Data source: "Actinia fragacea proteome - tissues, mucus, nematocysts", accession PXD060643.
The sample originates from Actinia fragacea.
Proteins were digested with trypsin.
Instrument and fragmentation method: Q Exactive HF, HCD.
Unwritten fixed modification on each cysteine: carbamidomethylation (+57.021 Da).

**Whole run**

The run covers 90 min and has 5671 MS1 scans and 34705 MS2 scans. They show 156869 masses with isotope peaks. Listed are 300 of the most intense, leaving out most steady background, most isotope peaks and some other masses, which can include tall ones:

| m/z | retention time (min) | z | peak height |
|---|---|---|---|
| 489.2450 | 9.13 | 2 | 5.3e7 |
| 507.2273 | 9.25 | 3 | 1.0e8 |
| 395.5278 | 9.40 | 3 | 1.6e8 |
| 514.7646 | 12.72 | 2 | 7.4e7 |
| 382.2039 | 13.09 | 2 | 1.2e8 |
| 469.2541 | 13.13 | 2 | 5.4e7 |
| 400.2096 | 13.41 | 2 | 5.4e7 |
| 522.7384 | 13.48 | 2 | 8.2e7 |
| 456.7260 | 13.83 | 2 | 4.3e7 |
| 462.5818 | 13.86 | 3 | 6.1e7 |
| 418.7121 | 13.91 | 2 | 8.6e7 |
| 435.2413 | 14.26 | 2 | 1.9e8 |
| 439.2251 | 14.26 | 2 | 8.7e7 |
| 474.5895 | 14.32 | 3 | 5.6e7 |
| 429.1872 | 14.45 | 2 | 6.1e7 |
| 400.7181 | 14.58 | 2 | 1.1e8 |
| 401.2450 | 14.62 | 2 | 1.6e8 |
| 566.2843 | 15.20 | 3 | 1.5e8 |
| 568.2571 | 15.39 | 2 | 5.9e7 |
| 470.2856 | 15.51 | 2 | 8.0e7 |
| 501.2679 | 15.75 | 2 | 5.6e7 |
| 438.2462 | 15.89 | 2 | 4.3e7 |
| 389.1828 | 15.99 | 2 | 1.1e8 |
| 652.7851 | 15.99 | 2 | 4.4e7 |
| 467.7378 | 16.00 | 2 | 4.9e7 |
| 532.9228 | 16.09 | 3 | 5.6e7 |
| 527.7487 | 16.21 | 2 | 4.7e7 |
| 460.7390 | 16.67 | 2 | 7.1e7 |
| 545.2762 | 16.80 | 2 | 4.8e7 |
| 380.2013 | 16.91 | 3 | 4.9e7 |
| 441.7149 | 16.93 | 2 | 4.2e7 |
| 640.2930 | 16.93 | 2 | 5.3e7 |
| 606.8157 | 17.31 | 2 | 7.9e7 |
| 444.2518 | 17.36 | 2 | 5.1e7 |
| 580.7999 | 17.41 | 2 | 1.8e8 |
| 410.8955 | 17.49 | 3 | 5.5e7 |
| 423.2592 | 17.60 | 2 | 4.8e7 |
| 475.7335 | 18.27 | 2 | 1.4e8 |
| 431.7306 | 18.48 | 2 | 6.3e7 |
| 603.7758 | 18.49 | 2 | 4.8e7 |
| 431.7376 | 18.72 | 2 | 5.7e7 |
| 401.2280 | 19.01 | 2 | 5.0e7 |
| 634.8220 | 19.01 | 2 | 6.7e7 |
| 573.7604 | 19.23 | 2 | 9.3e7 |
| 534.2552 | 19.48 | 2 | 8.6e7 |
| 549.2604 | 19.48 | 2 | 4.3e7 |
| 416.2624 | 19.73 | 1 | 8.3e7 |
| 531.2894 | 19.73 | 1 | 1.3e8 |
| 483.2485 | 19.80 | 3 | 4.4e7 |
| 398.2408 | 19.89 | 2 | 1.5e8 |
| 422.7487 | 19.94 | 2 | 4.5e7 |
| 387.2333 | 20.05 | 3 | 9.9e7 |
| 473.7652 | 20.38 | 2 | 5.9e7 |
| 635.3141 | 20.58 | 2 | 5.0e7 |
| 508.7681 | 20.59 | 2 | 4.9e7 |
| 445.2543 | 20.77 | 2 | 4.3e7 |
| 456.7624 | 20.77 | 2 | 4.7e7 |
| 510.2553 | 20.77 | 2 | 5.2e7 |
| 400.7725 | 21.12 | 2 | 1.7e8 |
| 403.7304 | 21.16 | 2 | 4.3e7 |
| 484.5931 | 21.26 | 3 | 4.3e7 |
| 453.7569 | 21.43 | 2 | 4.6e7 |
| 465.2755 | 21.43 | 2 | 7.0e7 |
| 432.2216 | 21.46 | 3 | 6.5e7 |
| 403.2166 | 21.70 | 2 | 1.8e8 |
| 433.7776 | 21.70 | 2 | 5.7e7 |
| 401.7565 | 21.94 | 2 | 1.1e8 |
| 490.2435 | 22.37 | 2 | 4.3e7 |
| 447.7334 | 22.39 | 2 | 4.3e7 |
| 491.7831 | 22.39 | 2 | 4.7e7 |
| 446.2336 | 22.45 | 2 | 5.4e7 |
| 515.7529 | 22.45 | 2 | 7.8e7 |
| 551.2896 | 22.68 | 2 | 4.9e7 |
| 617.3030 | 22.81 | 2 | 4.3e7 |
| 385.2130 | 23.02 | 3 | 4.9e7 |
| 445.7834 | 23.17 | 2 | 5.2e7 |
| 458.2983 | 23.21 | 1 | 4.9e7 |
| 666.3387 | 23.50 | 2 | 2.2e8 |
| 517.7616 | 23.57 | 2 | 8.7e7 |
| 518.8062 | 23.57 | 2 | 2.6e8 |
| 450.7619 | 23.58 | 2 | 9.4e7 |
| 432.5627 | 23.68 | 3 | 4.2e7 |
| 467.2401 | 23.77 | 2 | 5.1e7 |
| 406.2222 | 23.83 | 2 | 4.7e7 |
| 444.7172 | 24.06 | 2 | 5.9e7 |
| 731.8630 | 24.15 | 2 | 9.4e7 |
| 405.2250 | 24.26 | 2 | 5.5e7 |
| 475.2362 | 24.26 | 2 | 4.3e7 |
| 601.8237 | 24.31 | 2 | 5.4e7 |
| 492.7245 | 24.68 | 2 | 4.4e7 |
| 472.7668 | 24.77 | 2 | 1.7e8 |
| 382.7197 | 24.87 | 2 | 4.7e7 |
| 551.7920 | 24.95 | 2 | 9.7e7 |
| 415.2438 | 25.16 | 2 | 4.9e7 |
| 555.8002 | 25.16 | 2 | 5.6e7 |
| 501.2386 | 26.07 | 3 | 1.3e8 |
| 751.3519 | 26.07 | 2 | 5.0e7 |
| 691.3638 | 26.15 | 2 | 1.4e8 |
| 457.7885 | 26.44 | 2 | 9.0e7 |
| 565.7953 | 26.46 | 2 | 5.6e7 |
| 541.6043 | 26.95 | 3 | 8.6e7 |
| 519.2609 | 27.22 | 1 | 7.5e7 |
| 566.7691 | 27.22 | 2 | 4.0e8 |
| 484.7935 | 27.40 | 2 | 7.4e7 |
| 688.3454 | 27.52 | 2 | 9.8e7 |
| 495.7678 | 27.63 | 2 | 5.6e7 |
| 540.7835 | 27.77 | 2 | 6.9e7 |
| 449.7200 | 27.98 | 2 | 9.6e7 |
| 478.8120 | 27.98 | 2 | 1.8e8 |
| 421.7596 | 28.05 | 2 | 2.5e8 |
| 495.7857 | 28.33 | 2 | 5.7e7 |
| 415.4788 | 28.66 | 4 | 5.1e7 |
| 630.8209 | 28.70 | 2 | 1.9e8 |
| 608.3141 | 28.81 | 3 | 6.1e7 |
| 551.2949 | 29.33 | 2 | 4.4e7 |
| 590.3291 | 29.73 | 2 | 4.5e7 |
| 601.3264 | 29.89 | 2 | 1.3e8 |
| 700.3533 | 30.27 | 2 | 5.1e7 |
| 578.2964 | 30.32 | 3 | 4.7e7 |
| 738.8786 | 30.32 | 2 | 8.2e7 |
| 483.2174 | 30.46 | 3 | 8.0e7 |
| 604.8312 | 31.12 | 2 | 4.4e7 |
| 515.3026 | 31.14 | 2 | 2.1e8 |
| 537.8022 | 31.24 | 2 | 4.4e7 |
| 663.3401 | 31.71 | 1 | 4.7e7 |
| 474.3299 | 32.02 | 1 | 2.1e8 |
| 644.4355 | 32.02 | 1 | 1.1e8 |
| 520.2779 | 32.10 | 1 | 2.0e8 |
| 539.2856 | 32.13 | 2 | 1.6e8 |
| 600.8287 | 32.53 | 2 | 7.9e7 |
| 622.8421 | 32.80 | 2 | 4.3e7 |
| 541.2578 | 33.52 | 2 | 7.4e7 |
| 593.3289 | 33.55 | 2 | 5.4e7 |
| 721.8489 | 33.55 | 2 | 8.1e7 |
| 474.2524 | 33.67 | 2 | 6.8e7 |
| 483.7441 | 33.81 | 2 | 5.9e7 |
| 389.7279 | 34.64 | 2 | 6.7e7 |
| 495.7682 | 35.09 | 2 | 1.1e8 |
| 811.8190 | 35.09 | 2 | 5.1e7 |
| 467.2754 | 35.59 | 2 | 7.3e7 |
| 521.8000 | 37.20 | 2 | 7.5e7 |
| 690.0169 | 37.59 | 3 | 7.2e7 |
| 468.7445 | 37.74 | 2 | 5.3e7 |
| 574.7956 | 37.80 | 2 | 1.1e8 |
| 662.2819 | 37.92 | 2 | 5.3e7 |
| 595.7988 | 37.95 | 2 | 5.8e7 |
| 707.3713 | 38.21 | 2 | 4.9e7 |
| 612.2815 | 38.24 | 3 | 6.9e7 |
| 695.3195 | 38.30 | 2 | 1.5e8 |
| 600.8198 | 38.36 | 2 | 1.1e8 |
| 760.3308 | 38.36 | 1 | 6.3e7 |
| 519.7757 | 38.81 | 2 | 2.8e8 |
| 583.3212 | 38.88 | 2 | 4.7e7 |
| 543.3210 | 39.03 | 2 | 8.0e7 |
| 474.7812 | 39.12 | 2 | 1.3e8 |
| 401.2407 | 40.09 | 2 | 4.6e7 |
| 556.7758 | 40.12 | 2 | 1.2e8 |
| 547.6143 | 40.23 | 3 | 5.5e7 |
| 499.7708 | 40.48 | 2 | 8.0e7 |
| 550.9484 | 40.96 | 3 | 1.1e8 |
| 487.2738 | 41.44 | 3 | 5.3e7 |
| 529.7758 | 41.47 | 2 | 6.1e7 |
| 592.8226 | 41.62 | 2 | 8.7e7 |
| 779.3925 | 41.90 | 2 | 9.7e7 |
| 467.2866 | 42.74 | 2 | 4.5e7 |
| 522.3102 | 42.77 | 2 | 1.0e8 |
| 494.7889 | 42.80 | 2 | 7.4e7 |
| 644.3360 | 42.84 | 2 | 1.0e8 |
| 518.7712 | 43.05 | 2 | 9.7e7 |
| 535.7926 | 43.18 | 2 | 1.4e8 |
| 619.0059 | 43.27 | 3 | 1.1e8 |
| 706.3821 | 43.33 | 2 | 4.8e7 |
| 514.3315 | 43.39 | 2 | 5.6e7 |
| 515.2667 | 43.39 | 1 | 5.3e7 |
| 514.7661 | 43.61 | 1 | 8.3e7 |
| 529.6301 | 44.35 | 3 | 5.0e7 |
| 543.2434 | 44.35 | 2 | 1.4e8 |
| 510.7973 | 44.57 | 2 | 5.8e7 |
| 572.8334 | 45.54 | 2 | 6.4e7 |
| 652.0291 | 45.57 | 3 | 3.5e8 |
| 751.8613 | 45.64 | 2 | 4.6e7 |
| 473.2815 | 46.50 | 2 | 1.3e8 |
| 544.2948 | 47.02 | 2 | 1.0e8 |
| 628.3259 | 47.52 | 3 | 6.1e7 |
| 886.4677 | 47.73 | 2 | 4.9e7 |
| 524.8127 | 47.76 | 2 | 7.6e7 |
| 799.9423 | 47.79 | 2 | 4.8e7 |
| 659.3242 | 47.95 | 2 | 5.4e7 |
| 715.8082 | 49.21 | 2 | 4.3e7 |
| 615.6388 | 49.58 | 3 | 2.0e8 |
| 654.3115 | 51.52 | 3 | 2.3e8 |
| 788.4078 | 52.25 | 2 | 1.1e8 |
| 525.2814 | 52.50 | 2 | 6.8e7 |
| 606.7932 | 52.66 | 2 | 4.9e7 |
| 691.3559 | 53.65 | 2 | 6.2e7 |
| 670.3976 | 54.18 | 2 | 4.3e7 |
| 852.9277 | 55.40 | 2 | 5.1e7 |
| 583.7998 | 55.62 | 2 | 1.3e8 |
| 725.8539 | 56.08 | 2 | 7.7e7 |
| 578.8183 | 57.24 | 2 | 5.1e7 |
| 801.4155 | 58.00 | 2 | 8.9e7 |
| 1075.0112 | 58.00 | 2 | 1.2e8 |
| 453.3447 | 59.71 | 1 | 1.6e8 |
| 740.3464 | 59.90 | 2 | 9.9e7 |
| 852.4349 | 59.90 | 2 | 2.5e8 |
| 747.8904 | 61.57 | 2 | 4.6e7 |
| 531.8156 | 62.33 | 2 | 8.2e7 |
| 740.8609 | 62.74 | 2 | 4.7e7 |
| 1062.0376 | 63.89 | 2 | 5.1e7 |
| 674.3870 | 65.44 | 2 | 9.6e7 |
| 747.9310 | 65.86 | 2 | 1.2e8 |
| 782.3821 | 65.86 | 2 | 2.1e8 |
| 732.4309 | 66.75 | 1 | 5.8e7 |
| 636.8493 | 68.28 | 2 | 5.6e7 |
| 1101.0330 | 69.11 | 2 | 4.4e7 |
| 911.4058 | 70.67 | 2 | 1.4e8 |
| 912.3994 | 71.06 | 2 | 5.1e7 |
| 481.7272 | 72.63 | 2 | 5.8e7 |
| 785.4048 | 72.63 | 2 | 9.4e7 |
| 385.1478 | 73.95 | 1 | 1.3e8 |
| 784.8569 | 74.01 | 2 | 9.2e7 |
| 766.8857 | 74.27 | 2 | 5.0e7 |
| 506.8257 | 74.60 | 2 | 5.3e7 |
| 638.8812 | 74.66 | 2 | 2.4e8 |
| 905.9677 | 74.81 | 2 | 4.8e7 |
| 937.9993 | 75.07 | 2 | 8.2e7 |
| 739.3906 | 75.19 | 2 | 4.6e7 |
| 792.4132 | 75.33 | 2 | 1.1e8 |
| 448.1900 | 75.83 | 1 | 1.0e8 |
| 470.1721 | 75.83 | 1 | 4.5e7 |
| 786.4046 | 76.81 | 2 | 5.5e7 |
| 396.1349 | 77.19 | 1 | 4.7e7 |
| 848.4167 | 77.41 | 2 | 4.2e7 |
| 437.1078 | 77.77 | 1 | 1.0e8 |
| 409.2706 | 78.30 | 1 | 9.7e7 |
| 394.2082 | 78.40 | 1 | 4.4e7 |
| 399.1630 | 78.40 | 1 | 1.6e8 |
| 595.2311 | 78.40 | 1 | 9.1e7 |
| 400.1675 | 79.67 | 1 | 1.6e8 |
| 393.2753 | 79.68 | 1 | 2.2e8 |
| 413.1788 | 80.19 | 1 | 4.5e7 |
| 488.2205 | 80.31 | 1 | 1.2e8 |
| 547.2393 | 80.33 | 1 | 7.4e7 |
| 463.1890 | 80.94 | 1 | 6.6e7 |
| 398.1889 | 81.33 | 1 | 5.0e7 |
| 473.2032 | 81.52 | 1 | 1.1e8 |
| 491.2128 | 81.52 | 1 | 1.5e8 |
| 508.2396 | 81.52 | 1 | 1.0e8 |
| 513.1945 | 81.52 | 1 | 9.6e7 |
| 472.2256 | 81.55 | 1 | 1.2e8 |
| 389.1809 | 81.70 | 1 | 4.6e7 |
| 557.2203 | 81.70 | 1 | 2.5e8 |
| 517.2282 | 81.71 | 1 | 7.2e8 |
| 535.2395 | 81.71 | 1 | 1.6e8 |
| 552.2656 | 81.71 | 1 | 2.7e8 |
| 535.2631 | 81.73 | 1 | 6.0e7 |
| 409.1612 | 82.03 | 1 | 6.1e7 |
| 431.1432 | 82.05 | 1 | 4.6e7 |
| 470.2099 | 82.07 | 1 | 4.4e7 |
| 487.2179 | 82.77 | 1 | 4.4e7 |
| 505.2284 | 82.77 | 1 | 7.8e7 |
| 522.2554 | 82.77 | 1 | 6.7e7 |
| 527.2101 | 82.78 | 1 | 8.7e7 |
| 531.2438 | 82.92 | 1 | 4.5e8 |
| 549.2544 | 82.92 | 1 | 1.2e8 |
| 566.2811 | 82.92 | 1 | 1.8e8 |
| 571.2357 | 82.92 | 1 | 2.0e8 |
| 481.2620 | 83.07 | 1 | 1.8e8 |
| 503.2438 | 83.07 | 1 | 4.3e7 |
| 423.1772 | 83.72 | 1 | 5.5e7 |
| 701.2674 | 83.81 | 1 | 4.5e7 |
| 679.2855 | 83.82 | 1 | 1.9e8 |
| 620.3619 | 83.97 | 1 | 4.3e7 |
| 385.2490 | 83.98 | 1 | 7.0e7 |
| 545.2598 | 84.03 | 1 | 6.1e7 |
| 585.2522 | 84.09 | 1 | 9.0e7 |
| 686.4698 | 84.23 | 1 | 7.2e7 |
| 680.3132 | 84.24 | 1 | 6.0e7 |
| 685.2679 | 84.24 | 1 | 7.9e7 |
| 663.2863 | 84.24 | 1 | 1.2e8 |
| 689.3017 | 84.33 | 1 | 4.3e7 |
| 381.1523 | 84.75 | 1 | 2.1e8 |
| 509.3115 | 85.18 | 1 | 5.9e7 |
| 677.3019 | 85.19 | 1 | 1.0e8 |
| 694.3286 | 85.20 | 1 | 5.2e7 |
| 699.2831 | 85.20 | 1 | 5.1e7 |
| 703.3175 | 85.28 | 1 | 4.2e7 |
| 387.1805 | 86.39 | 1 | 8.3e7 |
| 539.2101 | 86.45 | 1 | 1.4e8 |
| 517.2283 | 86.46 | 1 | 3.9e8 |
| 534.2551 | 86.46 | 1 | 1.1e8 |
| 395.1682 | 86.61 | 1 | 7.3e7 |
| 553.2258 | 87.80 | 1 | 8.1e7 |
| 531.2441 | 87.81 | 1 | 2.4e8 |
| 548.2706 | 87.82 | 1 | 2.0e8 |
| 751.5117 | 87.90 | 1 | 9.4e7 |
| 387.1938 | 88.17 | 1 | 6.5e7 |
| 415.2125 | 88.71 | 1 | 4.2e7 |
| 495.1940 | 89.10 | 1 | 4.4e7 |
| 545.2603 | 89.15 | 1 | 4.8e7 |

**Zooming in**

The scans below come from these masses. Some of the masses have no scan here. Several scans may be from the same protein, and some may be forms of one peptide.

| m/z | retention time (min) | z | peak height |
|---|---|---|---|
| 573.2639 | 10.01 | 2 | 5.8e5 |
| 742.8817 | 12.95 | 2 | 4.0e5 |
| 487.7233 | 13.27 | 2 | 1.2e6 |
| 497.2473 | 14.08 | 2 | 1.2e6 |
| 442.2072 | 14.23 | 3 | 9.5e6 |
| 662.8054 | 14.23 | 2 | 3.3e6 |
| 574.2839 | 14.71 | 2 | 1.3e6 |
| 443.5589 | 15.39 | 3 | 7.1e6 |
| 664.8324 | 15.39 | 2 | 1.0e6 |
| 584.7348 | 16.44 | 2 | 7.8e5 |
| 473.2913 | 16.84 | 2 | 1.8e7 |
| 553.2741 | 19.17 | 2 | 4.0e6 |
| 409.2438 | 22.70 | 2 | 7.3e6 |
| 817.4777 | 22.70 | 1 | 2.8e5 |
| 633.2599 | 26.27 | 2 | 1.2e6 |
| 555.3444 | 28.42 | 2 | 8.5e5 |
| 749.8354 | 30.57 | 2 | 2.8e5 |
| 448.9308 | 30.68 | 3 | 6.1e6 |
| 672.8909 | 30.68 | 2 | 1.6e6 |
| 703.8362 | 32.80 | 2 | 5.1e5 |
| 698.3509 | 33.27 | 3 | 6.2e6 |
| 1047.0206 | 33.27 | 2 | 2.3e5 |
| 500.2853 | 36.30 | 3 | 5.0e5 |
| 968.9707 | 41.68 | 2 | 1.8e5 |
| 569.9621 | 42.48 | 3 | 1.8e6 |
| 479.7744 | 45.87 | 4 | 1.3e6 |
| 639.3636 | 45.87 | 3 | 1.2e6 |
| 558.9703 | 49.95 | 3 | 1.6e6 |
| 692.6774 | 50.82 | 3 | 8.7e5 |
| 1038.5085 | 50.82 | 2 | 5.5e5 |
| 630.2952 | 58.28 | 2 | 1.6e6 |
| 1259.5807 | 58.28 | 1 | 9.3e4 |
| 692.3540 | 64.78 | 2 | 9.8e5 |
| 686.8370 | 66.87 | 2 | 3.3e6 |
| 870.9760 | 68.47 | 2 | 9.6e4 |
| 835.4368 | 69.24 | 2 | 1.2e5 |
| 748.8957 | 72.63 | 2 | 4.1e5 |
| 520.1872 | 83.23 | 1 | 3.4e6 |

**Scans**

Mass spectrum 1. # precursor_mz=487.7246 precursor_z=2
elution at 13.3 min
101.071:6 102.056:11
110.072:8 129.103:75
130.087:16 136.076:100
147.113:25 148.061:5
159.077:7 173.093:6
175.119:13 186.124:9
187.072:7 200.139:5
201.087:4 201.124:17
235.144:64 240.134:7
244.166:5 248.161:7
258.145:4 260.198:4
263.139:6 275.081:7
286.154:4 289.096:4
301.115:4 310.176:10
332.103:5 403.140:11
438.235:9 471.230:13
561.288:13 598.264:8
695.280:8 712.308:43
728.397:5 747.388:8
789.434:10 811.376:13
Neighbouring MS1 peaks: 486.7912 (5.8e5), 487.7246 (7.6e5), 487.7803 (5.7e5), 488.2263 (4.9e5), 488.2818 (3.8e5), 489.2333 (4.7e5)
Best match: YVNCGAYK (confidence 0.99)
Protein: Protein LONG AFTER FAR-RED 3-like (LOC116297301, A0A6P8I8H4, Actinia tenebrosa)
Interpreted peaks:
136.08  Y immonium
129.10  y1-H2O
235.14  a2
712.31  y6
147.11  y1
130.09  y1-NH3
811.38  y7
403.14  int. NCGA
310.18  y2
438.24  y4
598.26  y5
695.28  y6-NH3
275.08  int. NC
263.14  b2
332.10  int. NCG
289.10  int. CGA

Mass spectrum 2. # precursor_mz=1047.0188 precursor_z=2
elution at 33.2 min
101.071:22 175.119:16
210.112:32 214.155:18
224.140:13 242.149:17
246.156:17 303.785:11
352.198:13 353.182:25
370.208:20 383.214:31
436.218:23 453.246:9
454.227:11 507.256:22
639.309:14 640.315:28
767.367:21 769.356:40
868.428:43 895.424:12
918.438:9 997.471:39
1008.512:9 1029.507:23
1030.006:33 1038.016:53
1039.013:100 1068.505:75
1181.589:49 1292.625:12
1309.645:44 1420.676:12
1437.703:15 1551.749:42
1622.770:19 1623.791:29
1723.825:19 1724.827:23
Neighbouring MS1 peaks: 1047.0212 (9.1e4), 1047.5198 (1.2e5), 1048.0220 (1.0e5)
Best match: QLQTANQQLAEVEQEHAR (confidence 0.90)
Protein: Rootletin-like isoform X2 (LOC116290534, A0A6P8HLA1, Actinia tenebrosa)
Interpreted peaks:
1068.51  y9
1038.02  precursor-H2O++
1181.59  y10
1309.65  y11
868.43  y7
1551.75  y13
769.36  y6
997.47  y8
383.21  y3
640.32  y5
353.18  b3-NH3
1724.83  y15 13C
101.07  a1
767.37  b7-NH3
370.21  b3
1622.77  y14
1723.83  y15
214.16  a2
242.15  b2
246.16  y2
175.12  y1
1437.70  y12
639.31  b6-NH3
224.14  b2-H2O
352.20  b3-H2O
895.42  b8-NH3
1292.63  y11-NH3
1420.68  y12-NH3
454.23  b4-NH3
1008.51  b9-NH3
453.25  b4-H2O

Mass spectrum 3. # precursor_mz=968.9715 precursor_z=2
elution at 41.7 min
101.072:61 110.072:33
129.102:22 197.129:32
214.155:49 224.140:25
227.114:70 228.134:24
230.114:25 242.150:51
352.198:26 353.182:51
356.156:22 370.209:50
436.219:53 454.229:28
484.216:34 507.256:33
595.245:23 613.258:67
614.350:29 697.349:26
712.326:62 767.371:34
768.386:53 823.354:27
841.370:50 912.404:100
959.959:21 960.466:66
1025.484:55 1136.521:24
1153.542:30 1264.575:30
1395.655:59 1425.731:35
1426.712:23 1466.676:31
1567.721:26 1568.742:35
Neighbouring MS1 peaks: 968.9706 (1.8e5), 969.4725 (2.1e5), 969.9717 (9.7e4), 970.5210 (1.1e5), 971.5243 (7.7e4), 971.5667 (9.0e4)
Relative to scan 2, this peptide measures about 156.09 Da lighter. The peaks in common include scan 2's b2 and b3. Moved by the same mass: scan 2's y3 to 227.11 (y2 here), y5 to 484.22 (y4 here), y6 to 613.26 (y5 here), y7 to 712.33 (y6 here), y8 to 841.37 (y7 here).
Best match: QLQTANQQLAEVEQEHA (confidence 0.99)
Protein: Rootletin-like isoform X2 (LOC116290534, A0A6P8HLA1, Actinia tenebrosa)
Interpreted peaks:
912.40  y8
227.11  y2
613.26  y5
960.47  precursor-NH3++
712.33  y6
101.07  a1
1395.66  y12
1025.48  y9
242.15  b2
353.18  b3-NH3
370.21  b3
841.37  y7
214.16  a2
767.37  b7-NH3
484.22  y4
110.07  H immonium
1466.68  y13
1153.54  y10
1264.58  y11-NH3
454.23  b4-NH3
823.35  y7-H2O
352.20  b3-H2O
1567.72  y14
224.14  b2-H2O
230.11  int. QT
1136.52  y10-NH3
595.25  y5-H2O
356.16  y3
959.96  precursor-H2O++

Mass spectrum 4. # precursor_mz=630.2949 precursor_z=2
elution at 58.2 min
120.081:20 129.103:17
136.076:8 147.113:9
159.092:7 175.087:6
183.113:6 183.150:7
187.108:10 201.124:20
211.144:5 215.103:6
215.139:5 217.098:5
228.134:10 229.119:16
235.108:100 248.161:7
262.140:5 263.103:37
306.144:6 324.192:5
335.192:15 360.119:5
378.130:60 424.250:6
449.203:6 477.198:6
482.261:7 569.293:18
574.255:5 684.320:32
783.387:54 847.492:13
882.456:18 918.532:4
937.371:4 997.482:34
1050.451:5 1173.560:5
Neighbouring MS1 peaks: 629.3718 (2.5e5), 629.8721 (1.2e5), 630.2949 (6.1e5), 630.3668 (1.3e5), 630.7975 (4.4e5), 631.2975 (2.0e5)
Best match: DFDVVDSFSTK (confidence 0.99)
Protein: Protein LONG AFTER FAR-RED 3-like (LOC116297301, A0A6P8I8H4, Actinia tenebrosa)
Interpreted peaks:
235.11  a2
378.13  b3
783.39  y7
263.10  b2
997.48  y9
684.32  y6
120.08  F immonium
882.46  y8
569.29  y5
129.10  y1-H2O
335.19  y3
187.11  int. DV-CO
147.11  y1
248.16  y2
482.26  y4
477.20  b4
215.10  int. DV
449.20  a4
360.12  b3-H2O

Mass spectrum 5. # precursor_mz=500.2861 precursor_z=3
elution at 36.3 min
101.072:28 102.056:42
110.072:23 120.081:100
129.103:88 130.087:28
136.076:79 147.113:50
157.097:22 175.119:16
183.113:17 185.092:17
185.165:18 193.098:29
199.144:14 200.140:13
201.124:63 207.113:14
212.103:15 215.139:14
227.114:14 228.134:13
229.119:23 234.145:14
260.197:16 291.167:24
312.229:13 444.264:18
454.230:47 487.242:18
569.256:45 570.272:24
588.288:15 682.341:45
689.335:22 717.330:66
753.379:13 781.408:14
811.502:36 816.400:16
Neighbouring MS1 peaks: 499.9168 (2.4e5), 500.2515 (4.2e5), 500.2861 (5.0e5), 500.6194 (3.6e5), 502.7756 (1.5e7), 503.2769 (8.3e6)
Best match: PSFNKNPNINILK (confidence 0.90)
Protein: Synaptophysin-like (LOC116301432, A0A6P8IHP7, Actinia tenebrosa)
Interpreted peaks:
120.08  F immonium
129.10  y1-H2O
147.11  y1
811.50  y7
130.09  y1-NH3
157.10  a2
185.09  b2
260.20  y2

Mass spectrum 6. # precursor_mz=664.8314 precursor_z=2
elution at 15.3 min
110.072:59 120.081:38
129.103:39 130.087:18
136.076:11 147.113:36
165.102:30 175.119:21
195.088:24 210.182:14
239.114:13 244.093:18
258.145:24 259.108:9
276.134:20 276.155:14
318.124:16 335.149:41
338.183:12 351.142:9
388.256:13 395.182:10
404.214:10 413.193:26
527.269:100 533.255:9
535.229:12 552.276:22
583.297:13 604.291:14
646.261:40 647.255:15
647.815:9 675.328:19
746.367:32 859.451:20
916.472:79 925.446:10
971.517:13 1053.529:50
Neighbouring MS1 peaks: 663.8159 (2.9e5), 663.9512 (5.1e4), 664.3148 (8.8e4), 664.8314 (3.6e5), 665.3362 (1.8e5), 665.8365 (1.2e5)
Best match: FQHGLAAAEQEK (confidence 0.90)
Protein: Rootletin-like isoform X2 (LOC116290534, A0A6P8HLA1, Actinia tenebrosa)
Interpreted peaks:
916.47  y9
110.07  H immonium
129.10  y1-H2O
120.08  F immonium
147.11  y1
746.37  y7
413.19  b3
195.09  int. HG
258.15  y2-H2O
276.13  b2
859.45  y8
675.33  y6
130.09  y1-NH3
604.29  y5
276.16  y2
583.30  b5
404.21  y3
925.45  b9
395.18  b3-H2O
259.11  b2-NH3
533.26  y4

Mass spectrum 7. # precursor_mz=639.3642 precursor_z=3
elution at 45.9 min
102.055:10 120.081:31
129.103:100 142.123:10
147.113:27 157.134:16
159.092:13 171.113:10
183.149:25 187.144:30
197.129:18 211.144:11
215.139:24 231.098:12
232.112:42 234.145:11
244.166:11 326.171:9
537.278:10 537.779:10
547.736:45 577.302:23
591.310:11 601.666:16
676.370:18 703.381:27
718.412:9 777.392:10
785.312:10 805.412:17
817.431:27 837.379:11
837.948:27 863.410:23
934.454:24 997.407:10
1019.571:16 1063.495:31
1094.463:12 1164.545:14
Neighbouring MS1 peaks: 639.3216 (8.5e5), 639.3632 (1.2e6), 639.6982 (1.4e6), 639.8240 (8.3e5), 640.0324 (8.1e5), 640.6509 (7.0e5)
Best match: IKGLEEQVSTLKDQLSK (confidence 0.90)
Protein: Rootletin-like isoform X2 (LOC116290534, A0A6P8HLA1, Actinia tenebrosa)
Interpreted peaks:
129.10  y1-H2O
837.95  y15++
147.11  y1
601.67  y16+++
1019.57  y9
234.15  y2
102.06  E immonium
718.41  y6

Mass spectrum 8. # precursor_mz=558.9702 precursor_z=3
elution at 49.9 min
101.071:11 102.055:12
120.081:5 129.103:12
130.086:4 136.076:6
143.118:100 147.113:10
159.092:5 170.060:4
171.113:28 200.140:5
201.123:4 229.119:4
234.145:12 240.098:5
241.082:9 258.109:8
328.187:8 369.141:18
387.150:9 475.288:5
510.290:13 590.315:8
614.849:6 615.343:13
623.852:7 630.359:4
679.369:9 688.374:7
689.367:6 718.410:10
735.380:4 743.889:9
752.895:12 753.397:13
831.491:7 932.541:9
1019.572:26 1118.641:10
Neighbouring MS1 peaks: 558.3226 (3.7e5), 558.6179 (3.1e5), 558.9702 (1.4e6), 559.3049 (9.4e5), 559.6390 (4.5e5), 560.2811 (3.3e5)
Against scan 7, this peptide measures about 241.18 Da lighter. Recurring here: scan 7's y1, y2, y6 and y9.
Best match: GLEEQVSTLKDQLSK (confidence 0.99)
Protein: Rootletin-like isoform X2 (LOC116290534, A0A6P8HLA1, Actinia tenebrosa)
Interpreted peaks:
143.12  a2
171.11  b2
1019.57  y9
369.14  int. EEQ-H2O
615.34  y11-NH3++
753.40  y13++ 13C
510.29  y9++
234.15  y2
752.90  y13++
129.10  y1-H2O
102.06  E immonium
101.07  Q immonium
718.41  y6
1118.64  y10
147.11  y1
387.15  int. EEQ
932.54  y8
743.89  y13-H2O++
679.37  y12-H2O++
590.32  y5
258.11  int. EQ
831.49  y7
688.37  y12++
623.85  y11++
614.85  y11-H2O++
240.10  int. EQ-H2O
475.29  y4
130.09  y1-NH3
201.12  int. LS

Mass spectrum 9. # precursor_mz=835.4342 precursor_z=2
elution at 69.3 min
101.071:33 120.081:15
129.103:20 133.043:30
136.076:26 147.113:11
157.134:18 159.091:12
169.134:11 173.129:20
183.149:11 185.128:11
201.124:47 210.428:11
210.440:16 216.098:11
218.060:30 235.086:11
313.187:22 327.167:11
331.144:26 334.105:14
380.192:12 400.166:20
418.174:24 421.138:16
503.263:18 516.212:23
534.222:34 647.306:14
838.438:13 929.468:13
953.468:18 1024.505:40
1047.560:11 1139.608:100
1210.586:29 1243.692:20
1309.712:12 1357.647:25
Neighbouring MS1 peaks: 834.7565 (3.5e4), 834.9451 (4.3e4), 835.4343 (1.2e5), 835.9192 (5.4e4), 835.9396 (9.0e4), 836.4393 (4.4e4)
Best match: SLCGLPINTYFSAVK (confidence 0.90)
Protein: Probable glycerol kinase (LOC116303129, A0A6P8INL1, Actinia tenebrosa)
Interpreted peaks:
1139.61  y10
201.12  b2
133.04  C(cam) immonium
331.14  int. LCG
136.08  Y immonium
418.17  b4
400.17  b4-H2O
173.13  a2
129.10  y1-H2O
120.08  F immonium
929.47  y8
1309.71  y12
147.11  y1
Looks chimeric with: ALQFWADQSSLTFR, 2+, precursor 835.42. Ions: b2 185.13, b3 313.19, y7 838.44, y8 953.47, y9 1024.51, y10 1210.59, y11 1357.65

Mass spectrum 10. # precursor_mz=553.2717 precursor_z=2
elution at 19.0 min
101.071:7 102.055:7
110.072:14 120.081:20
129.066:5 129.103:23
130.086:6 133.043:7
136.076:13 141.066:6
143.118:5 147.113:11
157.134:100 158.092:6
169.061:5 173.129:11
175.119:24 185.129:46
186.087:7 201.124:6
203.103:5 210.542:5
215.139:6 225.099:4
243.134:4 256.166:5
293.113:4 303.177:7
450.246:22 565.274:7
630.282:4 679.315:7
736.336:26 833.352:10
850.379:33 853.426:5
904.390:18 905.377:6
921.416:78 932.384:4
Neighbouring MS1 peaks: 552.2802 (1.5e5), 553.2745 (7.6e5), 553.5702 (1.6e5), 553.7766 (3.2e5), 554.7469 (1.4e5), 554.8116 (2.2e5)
Best match: no confident match

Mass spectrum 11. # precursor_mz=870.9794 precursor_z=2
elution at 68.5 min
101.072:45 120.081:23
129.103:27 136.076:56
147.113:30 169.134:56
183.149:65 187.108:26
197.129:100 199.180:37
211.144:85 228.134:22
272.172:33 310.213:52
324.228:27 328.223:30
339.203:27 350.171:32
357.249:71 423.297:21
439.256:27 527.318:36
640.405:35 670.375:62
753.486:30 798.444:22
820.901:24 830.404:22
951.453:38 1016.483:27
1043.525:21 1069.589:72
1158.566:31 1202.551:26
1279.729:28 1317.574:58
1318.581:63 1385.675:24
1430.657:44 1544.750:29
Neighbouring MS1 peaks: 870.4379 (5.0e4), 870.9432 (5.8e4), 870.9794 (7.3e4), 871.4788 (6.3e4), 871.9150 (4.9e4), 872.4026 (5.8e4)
Best match: KADLVILSDNPLQVDT (confidence 0.80)
Protein: Protein LONG AFTER FAR-RED 3-like (LOC116297301, A0A6P8I8H4, Actinia tenebrosa), if the peptide is right
Interpreted peaks:
1069.59  b10
101.07  Q immonium
527.32  b5
640.41  b6
753.49  b7
1279.73  b12

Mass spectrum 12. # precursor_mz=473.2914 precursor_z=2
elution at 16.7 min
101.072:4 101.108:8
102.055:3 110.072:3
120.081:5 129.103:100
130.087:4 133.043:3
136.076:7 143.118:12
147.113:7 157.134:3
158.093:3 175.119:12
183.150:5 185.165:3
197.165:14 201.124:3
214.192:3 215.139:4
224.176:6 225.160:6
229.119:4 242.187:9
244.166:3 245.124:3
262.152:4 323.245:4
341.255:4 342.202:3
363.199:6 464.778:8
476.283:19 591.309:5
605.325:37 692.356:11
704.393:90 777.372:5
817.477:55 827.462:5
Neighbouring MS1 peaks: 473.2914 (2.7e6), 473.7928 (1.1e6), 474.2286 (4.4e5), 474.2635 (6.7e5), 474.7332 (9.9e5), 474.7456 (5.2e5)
Best match: KLVELTSR (confidence 0.99)
Protein: Rootletin-like isoform X2 (LOC116290534, A0A6P8HLA1, Actinia tenebrosa)
Interpreted peaks:
704.39  y6
817.48  y7
605.33  y5
476.28  y4
175.12  y1
242.19  b2
101.11  a1
464.78  precursor-NH3++
224.18  b2-H2O
363.20  y3
225.16  b2-NH3
323.25  b3-H2O
341.26  b3
262.15  y2
215.14  int. LT
229.12  int. VE
158.09  y1-NH3
342.20  int. LVE
214.19  a2
201.12  int. VE-CO
245.12  y2-NH3
102.06  E immonium

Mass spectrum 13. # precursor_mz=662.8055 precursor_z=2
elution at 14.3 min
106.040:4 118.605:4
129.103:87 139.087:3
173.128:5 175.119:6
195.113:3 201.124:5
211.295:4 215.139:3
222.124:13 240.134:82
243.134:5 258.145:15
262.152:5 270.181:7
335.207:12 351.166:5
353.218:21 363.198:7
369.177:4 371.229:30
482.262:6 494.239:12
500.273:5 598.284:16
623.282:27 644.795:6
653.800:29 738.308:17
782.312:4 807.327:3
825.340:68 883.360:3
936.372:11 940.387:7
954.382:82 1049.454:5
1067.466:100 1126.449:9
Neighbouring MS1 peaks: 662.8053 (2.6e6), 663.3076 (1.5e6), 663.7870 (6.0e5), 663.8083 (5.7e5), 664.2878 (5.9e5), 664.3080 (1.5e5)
Best match: EKLESDEMTSR (confidence 0.99)
Protein: Rootletin-like isoform X2 (LOC116290534, A0A6P8HLA1, Actinia tenebrosa)
Interpreted peaks:
1067.47  y9
240.13  b2-H2O
954.38  y8
825.34  y7
371.23  b3
653.80  precursor-H2O++
623.28  y5
353.22  b3-H2O
738.31  y6
598.28  y10++
258.15  b2
494.24  y4
936.37  y8-H2O
363.20  y3
175.12  y1
482.26  b4-H2O
1049.45  y9-H2O
243.13  int. LE
262.15  y2
500.27  b4
215.14  int. LE-CO
807.33  y7-H2O

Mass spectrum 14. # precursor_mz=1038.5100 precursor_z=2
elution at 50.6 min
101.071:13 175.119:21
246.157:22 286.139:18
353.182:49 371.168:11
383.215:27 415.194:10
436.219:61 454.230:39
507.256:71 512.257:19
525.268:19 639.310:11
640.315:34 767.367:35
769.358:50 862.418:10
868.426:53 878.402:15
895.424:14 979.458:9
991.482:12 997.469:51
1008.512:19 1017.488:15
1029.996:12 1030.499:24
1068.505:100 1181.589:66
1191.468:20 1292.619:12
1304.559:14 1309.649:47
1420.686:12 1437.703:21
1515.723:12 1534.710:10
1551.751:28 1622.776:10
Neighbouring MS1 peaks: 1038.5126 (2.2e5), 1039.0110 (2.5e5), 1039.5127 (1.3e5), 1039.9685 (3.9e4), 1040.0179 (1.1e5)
Compared with scan 2, the neutral mass is about 17.02 Da lighter. Recurring here: that scan's y7, y8, y9, y10, y11, y12, y13 and y14. Moved by the same mass: that scan's b3 to 353.18.
Best match: (pyro)-QLQTANQQLAEVEQEHAR (confidence 0.99)
Protein: Rootletin-like isoform X2 (LOC116290534, A0A6P8HLA1, Actinia tenebrosa)
Interpreted peaks:
1068.51  y9
507.26  b5-H2O
1181.59  y10
436.22  b4-H2O
868.43  y7
997.47  y8
769.36  y6
353.18  b3
1309.65  y11
454.23  b4
767.37  b7
640.32  y5
1551.75  y13
383.22  y3
1030.50  precursor-NH3++ 13C
246.16  y2
1437.70  y12
175.12  y1
1008.51  b9
525.27  b5
512.26  y4
878.40  b8-NH3
895.42  b8
101.07  Q immonium
1030.00  precursor-NH3++
991.48  b9-NH3
1292.62  y11-NH3
1420.69  y12-NH3
371.17  int. NQQ
639.31  b6
862.42  y15++
1622.78  y14
1534.71  y13-NH3
415.19  int. QTAN
979.46  y8-H2O

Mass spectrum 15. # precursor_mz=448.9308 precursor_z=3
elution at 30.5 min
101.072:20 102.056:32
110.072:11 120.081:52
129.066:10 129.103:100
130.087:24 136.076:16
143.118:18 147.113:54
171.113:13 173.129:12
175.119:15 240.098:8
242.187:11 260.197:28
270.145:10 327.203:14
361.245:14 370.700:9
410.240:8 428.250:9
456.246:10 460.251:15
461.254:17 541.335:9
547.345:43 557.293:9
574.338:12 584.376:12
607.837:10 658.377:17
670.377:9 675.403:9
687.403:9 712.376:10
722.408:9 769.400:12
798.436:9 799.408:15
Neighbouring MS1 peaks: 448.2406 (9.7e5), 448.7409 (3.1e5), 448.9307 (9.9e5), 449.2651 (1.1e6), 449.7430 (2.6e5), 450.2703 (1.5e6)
Best match: IKGLEEQVSTLK (confidence 0.98)
Protein: Rootletin-like isoform X2 (LOC116290534, A0A6P8HLA1, Actinia tenebrosa)
Interpreted peaks:
129.10  y1-H2O
147.11  y1
547.35  y5
102.06  E immonium
260.20  y2
130.09  y1-NH3
101.07  Q immonium
658.38  y6-NH3
361.25  y3
242.19  b2
607.84  y11-NH3++
798.44  b7
670.38  b6
541.34  b5
428.25  int. KGLE
675.40  y6

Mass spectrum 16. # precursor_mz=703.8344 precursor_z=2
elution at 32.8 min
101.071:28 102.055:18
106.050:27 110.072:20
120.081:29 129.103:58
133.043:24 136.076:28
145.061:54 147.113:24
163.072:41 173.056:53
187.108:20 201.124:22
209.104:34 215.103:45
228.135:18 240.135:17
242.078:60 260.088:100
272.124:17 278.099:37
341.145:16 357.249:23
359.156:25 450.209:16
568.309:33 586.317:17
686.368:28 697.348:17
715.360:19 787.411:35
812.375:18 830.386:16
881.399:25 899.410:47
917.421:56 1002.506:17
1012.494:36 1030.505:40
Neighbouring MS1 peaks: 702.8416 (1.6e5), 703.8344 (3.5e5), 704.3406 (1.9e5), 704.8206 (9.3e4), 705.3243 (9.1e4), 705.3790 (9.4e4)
Best match: ESQKLEDSIVDGS (confidence 0.99)
Protein: Rootletin-like isoform X2 (LOC116290534, A0A6P8HLA1, Actinia tenebrosa)
Interpreted peaks:
260.09  y3-H2O
917.42  b8
145.06  y2-H2O
173.06  int. DG
899.41  b8-H2O
215.10  int. VD
163.07  y2
1030.51  b9
278.10  y3
1012.49  b9-H2O
568.31  b5-H2O
101.07  Q immonium
106.05  y1
359.16  y4-H2O
201.12  int. SI
187.11  int. VD-CO
715.36  b6
102.06  a1
812.38  b7-H2O
1002.51  a9
697.35  b6-H2O
272.12  int. VDG
586.32  b5
830.39  b7
450.21  b8-H2O++

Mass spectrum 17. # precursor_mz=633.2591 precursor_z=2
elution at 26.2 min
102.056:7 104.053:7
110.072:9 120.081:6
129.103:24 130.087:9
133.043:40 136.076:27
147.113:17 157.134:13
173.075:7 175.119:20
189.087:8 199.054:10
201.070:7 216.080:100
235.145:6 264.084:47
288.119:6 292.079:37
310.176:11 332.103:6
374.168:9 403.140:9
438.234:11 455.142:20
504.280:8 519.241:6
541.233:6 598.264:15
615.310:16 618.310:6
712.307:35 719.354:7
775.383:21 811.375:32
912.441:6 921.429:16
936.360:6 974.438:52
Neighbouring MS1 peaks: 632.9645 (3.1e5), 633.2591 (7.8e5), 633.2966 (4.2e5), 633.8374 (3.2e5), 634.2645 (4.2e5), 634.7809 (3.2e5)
Relative to scan 1, this peptide measures about 291.07 Da heavier. The peaks in common include scan 1's y1, y2, y4, y5, y6 and y7.
Best match: CMYVNCGAYK (confidence 0.99)
Protein: Protein LONG AFTER FAR-RED 3-like (LOC116297301, A0A6P8I8H4, Actinia tenebrosa)
Interpreted peaks:
974.44  y8
264.08  a2
133.04  a1
292.08  b2
712.31  y6
811.38  y7
136.08  Y immonium
129.10  y1-H2O
455.14  b3
147.11  y1
598.26  y5
310.18  y2
438.23  y4
403.14  int. NCGA
130.09  y1-NH3
104.05  M immonium
332.10  int. NCG

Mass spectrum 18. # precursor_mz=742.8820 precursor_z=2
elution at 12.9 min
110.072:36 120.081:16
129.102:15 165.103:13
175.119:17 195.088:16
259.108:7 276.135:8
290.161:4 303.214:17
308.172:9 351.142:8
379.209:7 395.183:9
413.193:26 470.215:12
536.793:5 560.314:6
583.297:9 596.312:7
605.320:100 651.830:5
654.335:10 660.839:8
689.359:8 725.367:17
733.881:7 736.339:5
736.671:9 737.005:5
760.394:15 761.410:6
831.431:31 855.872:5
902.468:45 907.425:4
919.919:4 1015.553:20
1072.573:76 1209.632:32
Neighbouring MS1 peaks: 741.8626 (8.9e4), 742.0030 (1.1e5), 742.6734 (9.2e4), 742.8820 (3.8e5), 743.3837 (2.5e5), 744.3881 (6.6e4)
Against scan 6, the neutral mass is about 156.10 Da heavier. The peaks in common include scan 6's b2, b3 and b5. Moved by the same mass: scan 6's y1 to 303.21 (y2 here), y3 to 560.31 (y4 here), y4 to 689.36 (y5 here), y5 to 760.39 (y6 here), y6 to 831.43 (y7 here).
Best match: FQHGLAAAEQEKR (confidence 0.90)
Protein: Rootletin-like isoform X2 (LOC116290534, A0A6P8HLA1, Actinia tenebrosa)
Interpreted peaks:
605.32  y11++
1072.57  y10
902.47  y8
110.07  H immonium
1209.63  y11
831.43  y7
413.19  b3
1015.55  y9
175.12  y1
303.21  y2
725.37  b7
195.09  int. HG
120.08  F immonium
760.39  y6
470.22  b4
654.34  b6
308.17  int. HGL
395.18  b3-H2O
583.30  b5
276.14  b2
660.84  y12-NH3++
689.36  y5
596.31  y11-H2O++
259.11  b2-NH3
733.88  precursor-H2O++
379.21  int. HGLA
560.31  y4
536.79  y10++

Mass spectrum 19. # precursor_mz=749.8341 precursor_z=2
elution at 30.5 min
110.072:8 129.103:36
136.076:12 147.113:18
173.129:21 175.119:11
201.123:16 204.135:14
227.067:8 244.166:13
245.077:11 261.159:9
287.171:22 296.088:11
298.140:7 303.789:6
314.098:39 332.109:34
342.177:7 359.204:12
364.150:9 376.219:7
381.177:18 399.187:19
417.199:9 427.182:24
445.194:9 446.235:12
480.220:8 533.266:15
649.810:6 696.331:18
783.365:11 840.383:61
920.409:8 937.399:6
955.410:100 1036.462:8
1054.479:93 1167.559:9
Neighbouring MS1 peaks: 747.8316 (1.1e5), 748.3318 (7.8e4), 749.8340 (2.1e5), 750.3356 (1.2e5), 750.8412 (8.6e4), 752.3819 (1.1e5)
Best match: EDSIVDGSYSSPSR (confidence 0.99)
Protein: Rootletin-like isoform X2 (LOC116290534, A0A6P8HLA1, Actinia tenebrosa)
Interpreted peaks:
955.41  y9
1054.48  y10
840.38  y8
314.10  b3-H2O
332.11  b3
427.18  b4-H2O
173.13  int. SI-CO
696.33  y6
201.12  int. SI
533.27  y5
136.08  Y immonium
446.24  y4
359.20  y3
245.08  b2
783.37  y7
175.12  y1
417.20  a4
445.19  b4
1167.56  y11
1036.46  y10-H2O
227.07  b2-H2O
342.18  y3-NH3
937.40  y9-H2O

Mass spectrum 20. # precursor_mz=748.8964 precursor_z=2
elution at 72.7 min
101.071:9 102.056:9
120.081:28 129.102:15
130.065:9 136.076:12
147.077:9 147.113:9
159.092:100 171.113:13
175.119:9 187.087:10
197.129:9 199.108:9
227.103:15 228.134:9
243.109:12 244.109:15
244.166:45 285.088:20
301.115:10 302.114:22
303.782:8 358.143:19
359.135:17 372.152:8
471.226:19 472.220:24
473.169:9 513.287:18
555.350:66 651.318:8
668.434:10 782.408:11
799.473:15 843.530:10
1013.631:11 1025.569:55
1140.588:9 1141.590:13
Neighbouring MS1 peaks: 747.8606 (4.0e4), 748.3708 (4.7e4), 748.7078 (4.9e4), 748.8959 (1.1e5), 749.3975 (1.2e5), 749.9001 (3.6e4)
Best match: LGWDPEMIPTLPK (confidence 0.99)
Protein: Protein LONG AFTER FAR-RED 3-like (LOC116297301, A0A6P8I8H4, Actinia tenebrosa)
Interpreted peaks:
159.09  W immonium
555.35  y5
1025.57  y9
244.17  y2
472.22  b4
302.11  int. WD
358.14  int. PEM
471.23  int. PEMI
513.29  y9++
359.14  int. GWD
799.47  y7
244.11  int. GW
227.10  int. PE
129.10  y1-H2O
171.11  b2
668.43  y6
147.11  y1
1140.59  y10
102.06  E immonium
473.17  int. DPEM
199.11  int. PT

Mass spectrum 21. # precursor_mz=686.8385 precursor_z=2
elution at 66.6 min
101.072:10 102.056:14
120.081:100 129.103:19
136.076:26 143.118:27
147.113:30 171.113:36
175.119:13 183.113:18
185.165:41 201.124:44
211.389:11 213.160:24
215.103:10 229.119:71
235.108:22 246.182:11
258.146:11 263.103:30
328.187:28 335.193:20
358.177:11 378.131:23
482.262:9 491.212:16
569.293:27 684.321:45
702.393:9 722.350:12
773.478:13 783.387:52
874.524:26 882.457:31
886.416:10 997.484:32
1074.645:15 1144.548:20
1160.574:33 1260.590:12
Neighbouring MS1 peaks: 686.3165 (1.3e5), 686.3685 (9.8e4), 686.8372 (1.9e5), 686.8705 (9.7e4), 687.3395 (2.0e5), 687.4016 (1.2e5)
Relative to scan 4, this peptide measures about 113.09 Da heavier. Shared peaks include that scan's y1, y3, y4, y5, y6, y7, y8 and y9. Moved by the same mass: that scan's b3 to 491.21 (b4 here).
Best match: LDFDVVDSFSTK (confidence 0.99)
Protein: Protein LONG AFTER FAR-RED 3-like (LOC116297301, A0A6P8I8H4, Actinia tenebrosa)
Interpreted peaks:
120.08  F immonium
229.12  b2
783.39  y7
684.32  y6
201.12  a2
997.48  y9
882.46  y8
147.11  y1
263.10  int. DF
569.29  y5
378.13  int. DFD
235.11  int. SF
1144.55  y10
335.19  y3
129.10  y1-H2O
491.21  b4
358.18  b3-H2O
215.10  int. DV
482.26  y4

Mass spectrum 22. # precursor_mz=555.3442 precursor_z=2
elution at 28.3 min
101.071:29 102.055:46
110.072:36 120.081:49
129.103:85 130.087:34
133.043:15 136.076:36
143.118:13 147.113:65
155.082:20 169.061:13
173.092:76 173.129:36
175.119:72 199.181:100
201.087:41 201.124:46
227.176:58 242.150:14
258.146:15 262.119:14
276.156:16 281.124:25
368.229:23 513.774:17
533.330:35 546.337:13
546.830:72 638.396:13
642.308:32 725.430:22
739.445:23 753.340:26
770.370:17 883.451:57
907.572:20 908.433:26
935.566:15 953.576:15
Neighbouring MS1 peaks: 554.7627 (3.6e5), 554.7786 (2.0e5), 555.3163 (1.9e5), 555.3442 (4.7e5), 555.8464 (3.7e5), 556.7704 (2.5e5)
Best match: RLTPGISPLR (confidence 0.99)
Protein: Rootletin-like isoform X2 (LOC116290534, A0A6P8HLA1, Actinia tenebrosa)
Interpreted peaks:
546.83  precursor-NH3++
175.12  y1
739.45  y7
368.23  y3-NH3
725.43  b7
907.57  a9
935.57  b9
953.58  y9
638.40  b6
546.34  precursor-H2O++

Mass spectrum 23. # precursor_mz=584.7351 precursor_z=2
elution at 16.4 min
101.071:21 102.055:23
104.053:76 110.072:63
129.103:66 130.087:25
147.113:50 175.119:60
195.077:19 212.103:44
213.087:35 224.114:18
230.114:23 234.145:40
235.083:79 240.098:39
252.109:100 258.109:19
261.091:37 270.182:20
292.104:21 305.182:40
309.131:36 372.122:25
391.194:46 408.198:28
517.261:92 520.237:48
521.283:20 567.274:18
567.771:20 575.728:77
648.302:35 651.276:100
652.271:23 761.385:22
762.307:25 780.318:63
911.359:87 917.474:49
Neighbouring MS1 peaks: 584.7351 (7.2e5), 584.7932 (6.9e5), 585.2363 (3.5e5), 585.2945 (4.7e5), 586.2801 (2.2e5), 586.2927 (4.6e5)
Best match: QEMEMESER (confidence 0.99)
Protein: Rootletin-like isoform X2 (LOC116290534, A0A6P8HLA1, Actinia tenebrosa)
Interpreted peaks:
651.28  y5
252.11  y4-NH3++
911.36  y7
575.73  precursor-H2O++
104.05  M immonium
780.32  y6
175.12  y1
520.24  y4
391.19  y3
240.10  b2-H2O
261.09  int. EM
762.31  y6-H2O
372.12  b3-NH3
102.06  E immonium
230.11  a2
101.07  a1
258.11  b2
Looks chimeric with: NHGVIMPDASK, 2+, precursor 584.79. Ions: y1 147.11, y2 234.15, y3 305.18, b3 309.13, b4 408.20, y5 517.26, b5 521.28, y6 648.30, y7 761.39, y9 917.47

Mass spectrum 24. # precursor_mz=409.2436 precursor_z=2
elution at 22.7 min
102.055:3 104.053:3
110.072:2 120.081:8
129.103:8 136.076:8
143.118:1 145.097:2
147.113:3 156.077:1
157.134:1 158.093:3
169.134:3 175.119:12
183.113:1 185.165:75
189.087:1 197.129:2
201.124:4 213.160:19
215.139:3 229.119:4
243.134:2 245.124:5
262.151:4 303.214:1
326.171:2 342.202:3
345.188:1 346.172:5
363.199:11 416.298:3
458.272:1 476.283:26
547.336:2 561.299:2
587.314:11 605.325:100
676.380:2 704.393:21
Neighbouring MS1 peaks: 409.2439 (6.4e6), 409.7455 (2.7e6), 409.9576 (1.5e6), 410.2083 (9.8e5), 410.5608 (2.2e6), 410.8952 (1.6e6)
Against scan 12, this peptide measures about 128.10 Da lighter. Shared peaks include that scan's y1, y2, y3, y4, y5 and y6. Moved by the same mass: that scan's b3 to 213.16 (b2 here).
Best match: LVELTSR (confidence 0.99)
Protein: Rootletin-like isoform X2 (LOC116290534, A0A6P8HLA1, Actinia tenebrosa)
Interpreted peaks:
605.33  y5
185.17  a2
476.28  y4
704.39  y6
213.16  b2
175.12  y1
363.20  y3
587.31  y5-H2O
346.17  y3-NH3
245.12  y2-NH3
229.12  int. VE
201.12  int. VE-CO
262.15  y2
102.06  E immonium
158.09  y1-NH3
342.20  b3
215.14  int. LT
243.13  int. EL
197.13  int. LT-H2O
189.09  int. TS
458.27  y4-H2O
345.19  y3-H2O

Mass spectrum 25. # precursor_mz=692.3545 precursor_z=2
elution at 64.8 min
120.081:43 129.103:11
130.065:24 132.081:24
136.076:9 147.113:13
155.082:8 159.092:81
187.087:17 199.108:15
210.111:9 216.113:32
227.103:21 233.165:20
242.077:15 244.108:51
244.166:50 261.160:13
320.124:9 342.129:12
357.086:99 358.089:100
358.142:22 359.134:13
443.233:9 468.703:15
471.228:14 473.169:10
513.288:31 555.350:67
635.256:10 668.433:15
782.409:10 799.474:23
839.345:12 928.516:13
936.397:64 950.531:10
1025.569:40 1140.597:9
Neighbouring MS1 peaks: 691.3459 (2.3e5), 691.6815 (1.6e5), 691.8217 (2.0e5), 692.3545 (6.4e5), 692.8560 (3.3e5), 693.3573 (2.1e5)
Relative to scan 20, this peptide measures about 113.08 Da lighter. The peaks in common include that scan's y1, y2, y5, y6, y7, y9, y9++ and y10. Shifted by that mass: scan 20's b4 to 359.13 (b3 here).
Best match: GWDPEMIPTLPK (confidence 0.99)
Protein: Protein LONG AFTER FAR-RED 3-like (LOC116297301, A0A6P8I8H4, Actinia tenebrosa)
Interpreted peaks:
159.09  W immonium
555.35  y5
244.11  b2
244.17  y2
1025.57  y9
216.11  a2
513.29  y9++
799.47  y7
358.14  int. PEM
227.10  int. PE
199.11  int. PT
668.43  y6
471.23  int. PEMI
928.52  y8
147.11  y1
359.13  b3
342.13  int. DPE
129.10  y1-H2O
473.17  int. DPEM
1140.60  y10
443.23  int. MIPT

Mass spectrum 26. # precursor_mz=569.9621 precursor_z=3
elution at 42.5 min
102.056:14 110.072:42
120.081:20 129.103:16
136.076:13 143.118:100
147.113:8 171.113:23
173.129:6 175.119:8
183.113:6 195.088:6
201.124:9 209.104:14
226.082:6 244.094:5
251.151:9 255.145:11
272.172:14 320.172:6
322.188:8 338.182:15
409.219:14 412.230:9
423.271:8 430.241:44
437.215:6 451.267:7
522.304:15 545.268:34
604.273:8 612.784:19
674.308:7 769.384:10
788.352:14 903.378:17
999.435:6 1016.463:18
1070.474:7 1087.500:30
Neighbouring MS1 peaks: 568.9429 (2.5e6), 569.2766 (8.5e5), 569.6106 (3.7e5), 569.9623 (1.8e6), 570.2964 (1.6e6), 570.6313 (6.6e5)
Best match: no reliable match

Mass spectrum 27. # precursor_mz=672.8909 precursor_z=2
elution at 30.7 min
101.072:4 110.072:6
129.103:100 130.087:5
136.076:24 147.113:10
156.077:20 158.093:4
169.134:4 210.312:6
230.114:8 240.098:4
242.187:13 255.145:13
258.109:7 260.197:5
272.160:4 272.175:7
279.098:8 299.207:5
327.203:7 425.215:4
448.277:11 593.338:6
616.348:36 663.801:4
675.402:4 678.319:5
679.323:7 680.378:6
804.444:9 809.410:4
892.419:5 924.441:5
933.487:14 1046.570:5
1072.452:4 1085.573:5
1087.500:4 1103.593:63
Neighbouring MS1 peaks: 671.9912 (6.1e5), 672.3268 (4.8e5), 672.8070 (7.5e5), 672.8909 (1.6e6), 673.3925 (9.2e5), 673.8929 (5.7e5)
The same neutral mass as scan 15, at another charge and at about the same time. Shared peaks include that scan's b2, y1, y2 and y6.
Best match: IKGLEEQVSTLK (confidence 0.99)
Protein: Rootletin-like isoform X2 (LOC116290534, A0A6P8HLA1, Actinia tenebrosa)
Interpreted peaks:
129.10  y1-H2O
1103.59  y10
616.35  y11++
933.49  y8
242.19  b2
448.28  y4
147.11  y1
804.44  y7
260.20  y2
1046.57  y9
299.21  b3
1085.57  b10
130.09  y1-NH3
675.40  y6
101.07  Q immonium

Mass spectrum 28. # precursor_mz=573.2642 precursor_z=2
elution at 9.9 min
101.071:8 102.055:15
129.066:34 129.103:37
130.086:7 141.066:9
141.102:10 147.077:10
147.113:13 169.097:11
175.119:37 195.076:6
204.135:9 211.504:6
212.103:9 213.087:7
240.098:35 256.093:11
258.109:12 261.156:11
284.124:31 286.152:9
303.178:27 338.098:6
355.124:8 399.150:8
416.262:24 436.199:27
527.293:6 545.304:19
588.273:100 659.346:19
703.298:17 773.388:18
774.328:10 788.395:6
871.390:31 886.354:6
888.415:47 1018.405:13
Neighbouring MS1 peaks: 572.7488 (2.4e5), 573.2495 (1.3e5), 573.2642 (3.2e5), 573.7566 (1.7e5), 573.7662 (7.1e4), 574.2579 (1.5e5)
Best match: EQDNNELQR (confidence 0.99)
Protein: Rootletin-like isoform X2 (LOC116290534, A0A6P8HLA1, Actinia tenebrosa)
Interpreted peaks:
888.42  y7
175.12  y1
240.10  b2-H2O
871.39  y7-NH3
436.20  y7-NH3++
303.18  y2
416.26  y3
659.35  y5
545.30  y4
773.39  y6
102.06  a1
258.11  b2
286.15  y2-NH3
355.12  b3-H2O
101.07  Q immonium
527.29  y4-H2O

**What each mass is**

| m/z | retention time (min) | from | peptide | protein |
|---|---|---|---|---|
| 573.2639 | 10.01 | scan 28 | EQDNNELQR | Rootletin-like isoform X2 (A0A6P8HLA1) |
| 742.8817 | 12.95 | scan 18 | FQHGLAAAEQEKR | Rootletin-like isoform X2 (A0A6P8HLA1) |
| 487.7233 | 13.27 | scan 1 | YVNCGAYK | Protein LONG AFTER FAR-RED 3-like (A0A6P8I8H4) |
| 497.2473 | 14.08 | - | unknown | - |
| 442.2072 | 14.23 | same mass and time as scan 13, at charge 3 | EKLESDEMTSR | Rootletin-like isoform X2 (A0A6P8HLA1) |
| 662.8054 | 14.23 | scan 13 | EKLESDEMTSR | Rootletin-like isoform X2 (A0A6P8HLA1) |
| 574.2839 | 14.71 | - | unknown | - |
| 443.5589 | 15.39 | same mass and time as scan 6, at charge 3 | FQHGLAAAEQEK | Rootletin-like isoform X2 (A0A6P8HLA1) |
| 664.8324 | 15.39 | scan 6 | FQHGLAAAEQEK | Rootletin-like isoform X2 (A0A6P8HLA1) |
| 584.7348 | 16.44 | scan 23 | QEMEMESER | Rootletin-like isoform X2 (A0A6P8HLA1) |
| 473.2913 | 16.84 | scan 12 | KLVELTSR | Rootletin-like isoform X2 (A0A6P8HLA1) |
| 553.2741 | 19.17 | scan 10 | unknown | - |
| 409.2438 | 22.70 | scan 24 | LVELTSR | Rootletin-like isoform X2 (A0A6P8HLA1) |
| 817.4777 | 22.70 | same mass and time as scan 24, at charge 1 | LVELTSR | Rootletin-like isoform X2 (A0A6P8HLA1) |
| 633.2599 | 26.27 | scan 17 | CMYVNCGAYK | Protein LONG AFTER FAR-RED 3-like (A0A6P8I8H4) |
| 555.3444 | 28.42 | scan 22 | RLTPGISPLR | Rootletin-like isoform X2 (A0A6P8HLA1) |
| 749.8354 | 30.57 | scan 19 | EDSIVDGSYSSPSR | Rootletin-like isoform X2 (A0A6P8HLA1) |
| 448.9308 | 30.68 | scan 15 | IKGLEEQVSTLK | Rootletin-like isoform X2 (A0A6P8HLA1) |
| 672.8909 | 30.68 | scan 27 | IKGLEEQVSTLK | Rootletin-like isoform X2 (A0A6P8HLA1) |
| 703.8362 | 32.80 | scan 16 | ESQKLEDSIVDGS | Rootletin-like isoform X2 (A0A6P8HLA1) |
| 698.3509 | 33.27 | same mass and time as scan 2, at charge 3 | QLQTANQQLAEVEQEHAR | Rootletin-like isoform X2 (A0A6P8HLA1) |
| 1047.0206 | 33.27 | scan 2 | QLQTANQQLAEVEQEHAR | Rootletin-like isoform X2 (A0A6P8HLA1) |
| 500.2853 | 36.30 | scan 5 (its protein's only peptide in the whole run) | PSFNKNPNINILK | Synaptophysin-like (A0A6P8IHP7) (rests on one peptide) |
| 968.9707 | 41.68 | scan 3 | QLQTANQQLAEVEQEHA | Rootletin-like isoform X2 (A0A6P8HLA1) |
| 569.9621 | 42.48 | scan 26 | unknown | - |
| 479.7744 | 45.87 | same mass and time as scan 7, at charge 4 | IKGLEEQVSTLKDQLSK | Rootletin-like isoform X2 (A0A6P8HLA1) |
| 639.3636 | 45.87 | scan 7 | IKGLEEQVSTLKDQLSK | Rootletin-like isoform X2 (A0A6P8HLA1) |
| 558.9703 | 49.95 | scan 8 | GLEEQVSTLKDQLSK | Rootletin-like isoform X2 (A0A6P8HLA1) |
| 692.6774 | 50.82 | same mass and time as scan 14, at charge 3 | (pyro)-QLQTANQQLAEVEQEHAR | Rootletin-like isoform X2 (A0A6P8HLA1) |
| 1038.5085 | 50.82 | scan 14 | (pyro)-QLQTANQQLAEVEQEHAR | Rootletin-like isoform X2 (A0A6P8HLA1) |
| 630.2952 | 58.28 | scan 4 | DFDVVDSFSTK | Protein LONG AFTER FAR-RED 3-like (A0A6P8I8H4) |
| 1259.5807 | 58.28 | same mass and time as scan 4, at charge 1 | DFDVVDSFSTK | Protein LONG AFTER FAR-RED 3-like (A0A6P8I8H4) |
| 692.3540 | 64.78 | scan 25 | GWDPEMIPTLPK | Protein LONG AFTER FAR-RED 3-like (A0A6P8I8H4) |
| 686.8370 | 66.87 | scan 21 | LDFDVVDSFSTK | Protein LONG AFTER FAR-RED 3-like (A0A6P8I8H4) |
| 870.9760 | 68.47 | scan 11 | KADLVILSDNPLQVDT (uncertain) | Protein LONG AFTER FAR-RED 3-like (A0A6P8I8H4), if the peptide is right |
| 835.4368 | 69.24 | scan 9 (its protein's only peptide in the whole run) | SLCGLPINTYFSAVK | Probable glycerol kinase (A0A6P8INL1) (rests on one peptide) |
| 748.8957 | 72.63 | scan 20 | LGWDPEMIPTLPK | Protein LONG AFTER FAR-RED 3-like (A0A6P8I8H4) |
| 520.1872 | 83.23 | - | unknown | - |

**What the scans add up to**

- Scans 1, 4, 17, 20, 21 and 25: 6 peptides of Protein LONG AFTER FAR-RED 3-like (LOC116297301, A0A6P8I8H4, Actinia tenebrosa). These scans cover residues 113-122 and 151-175 of its 601 residues. Scan 11 may belong here too.
- Scans 2, 3, 6, 7, 8, 12, 13, 14, 15, 16, 18, 19, 22, 23, 24, 27 and 28: 15 peptides of Rootletin-like isoform X2 (LOC116290534, A0A6P8HLA1, Actinia tenebrosa). These scans cover residues 1892-1904, 1930-1940, 1956-1990, 1993-2001, 2024-2040, 2087-2105 and 2134-2143 of its 2150 residues.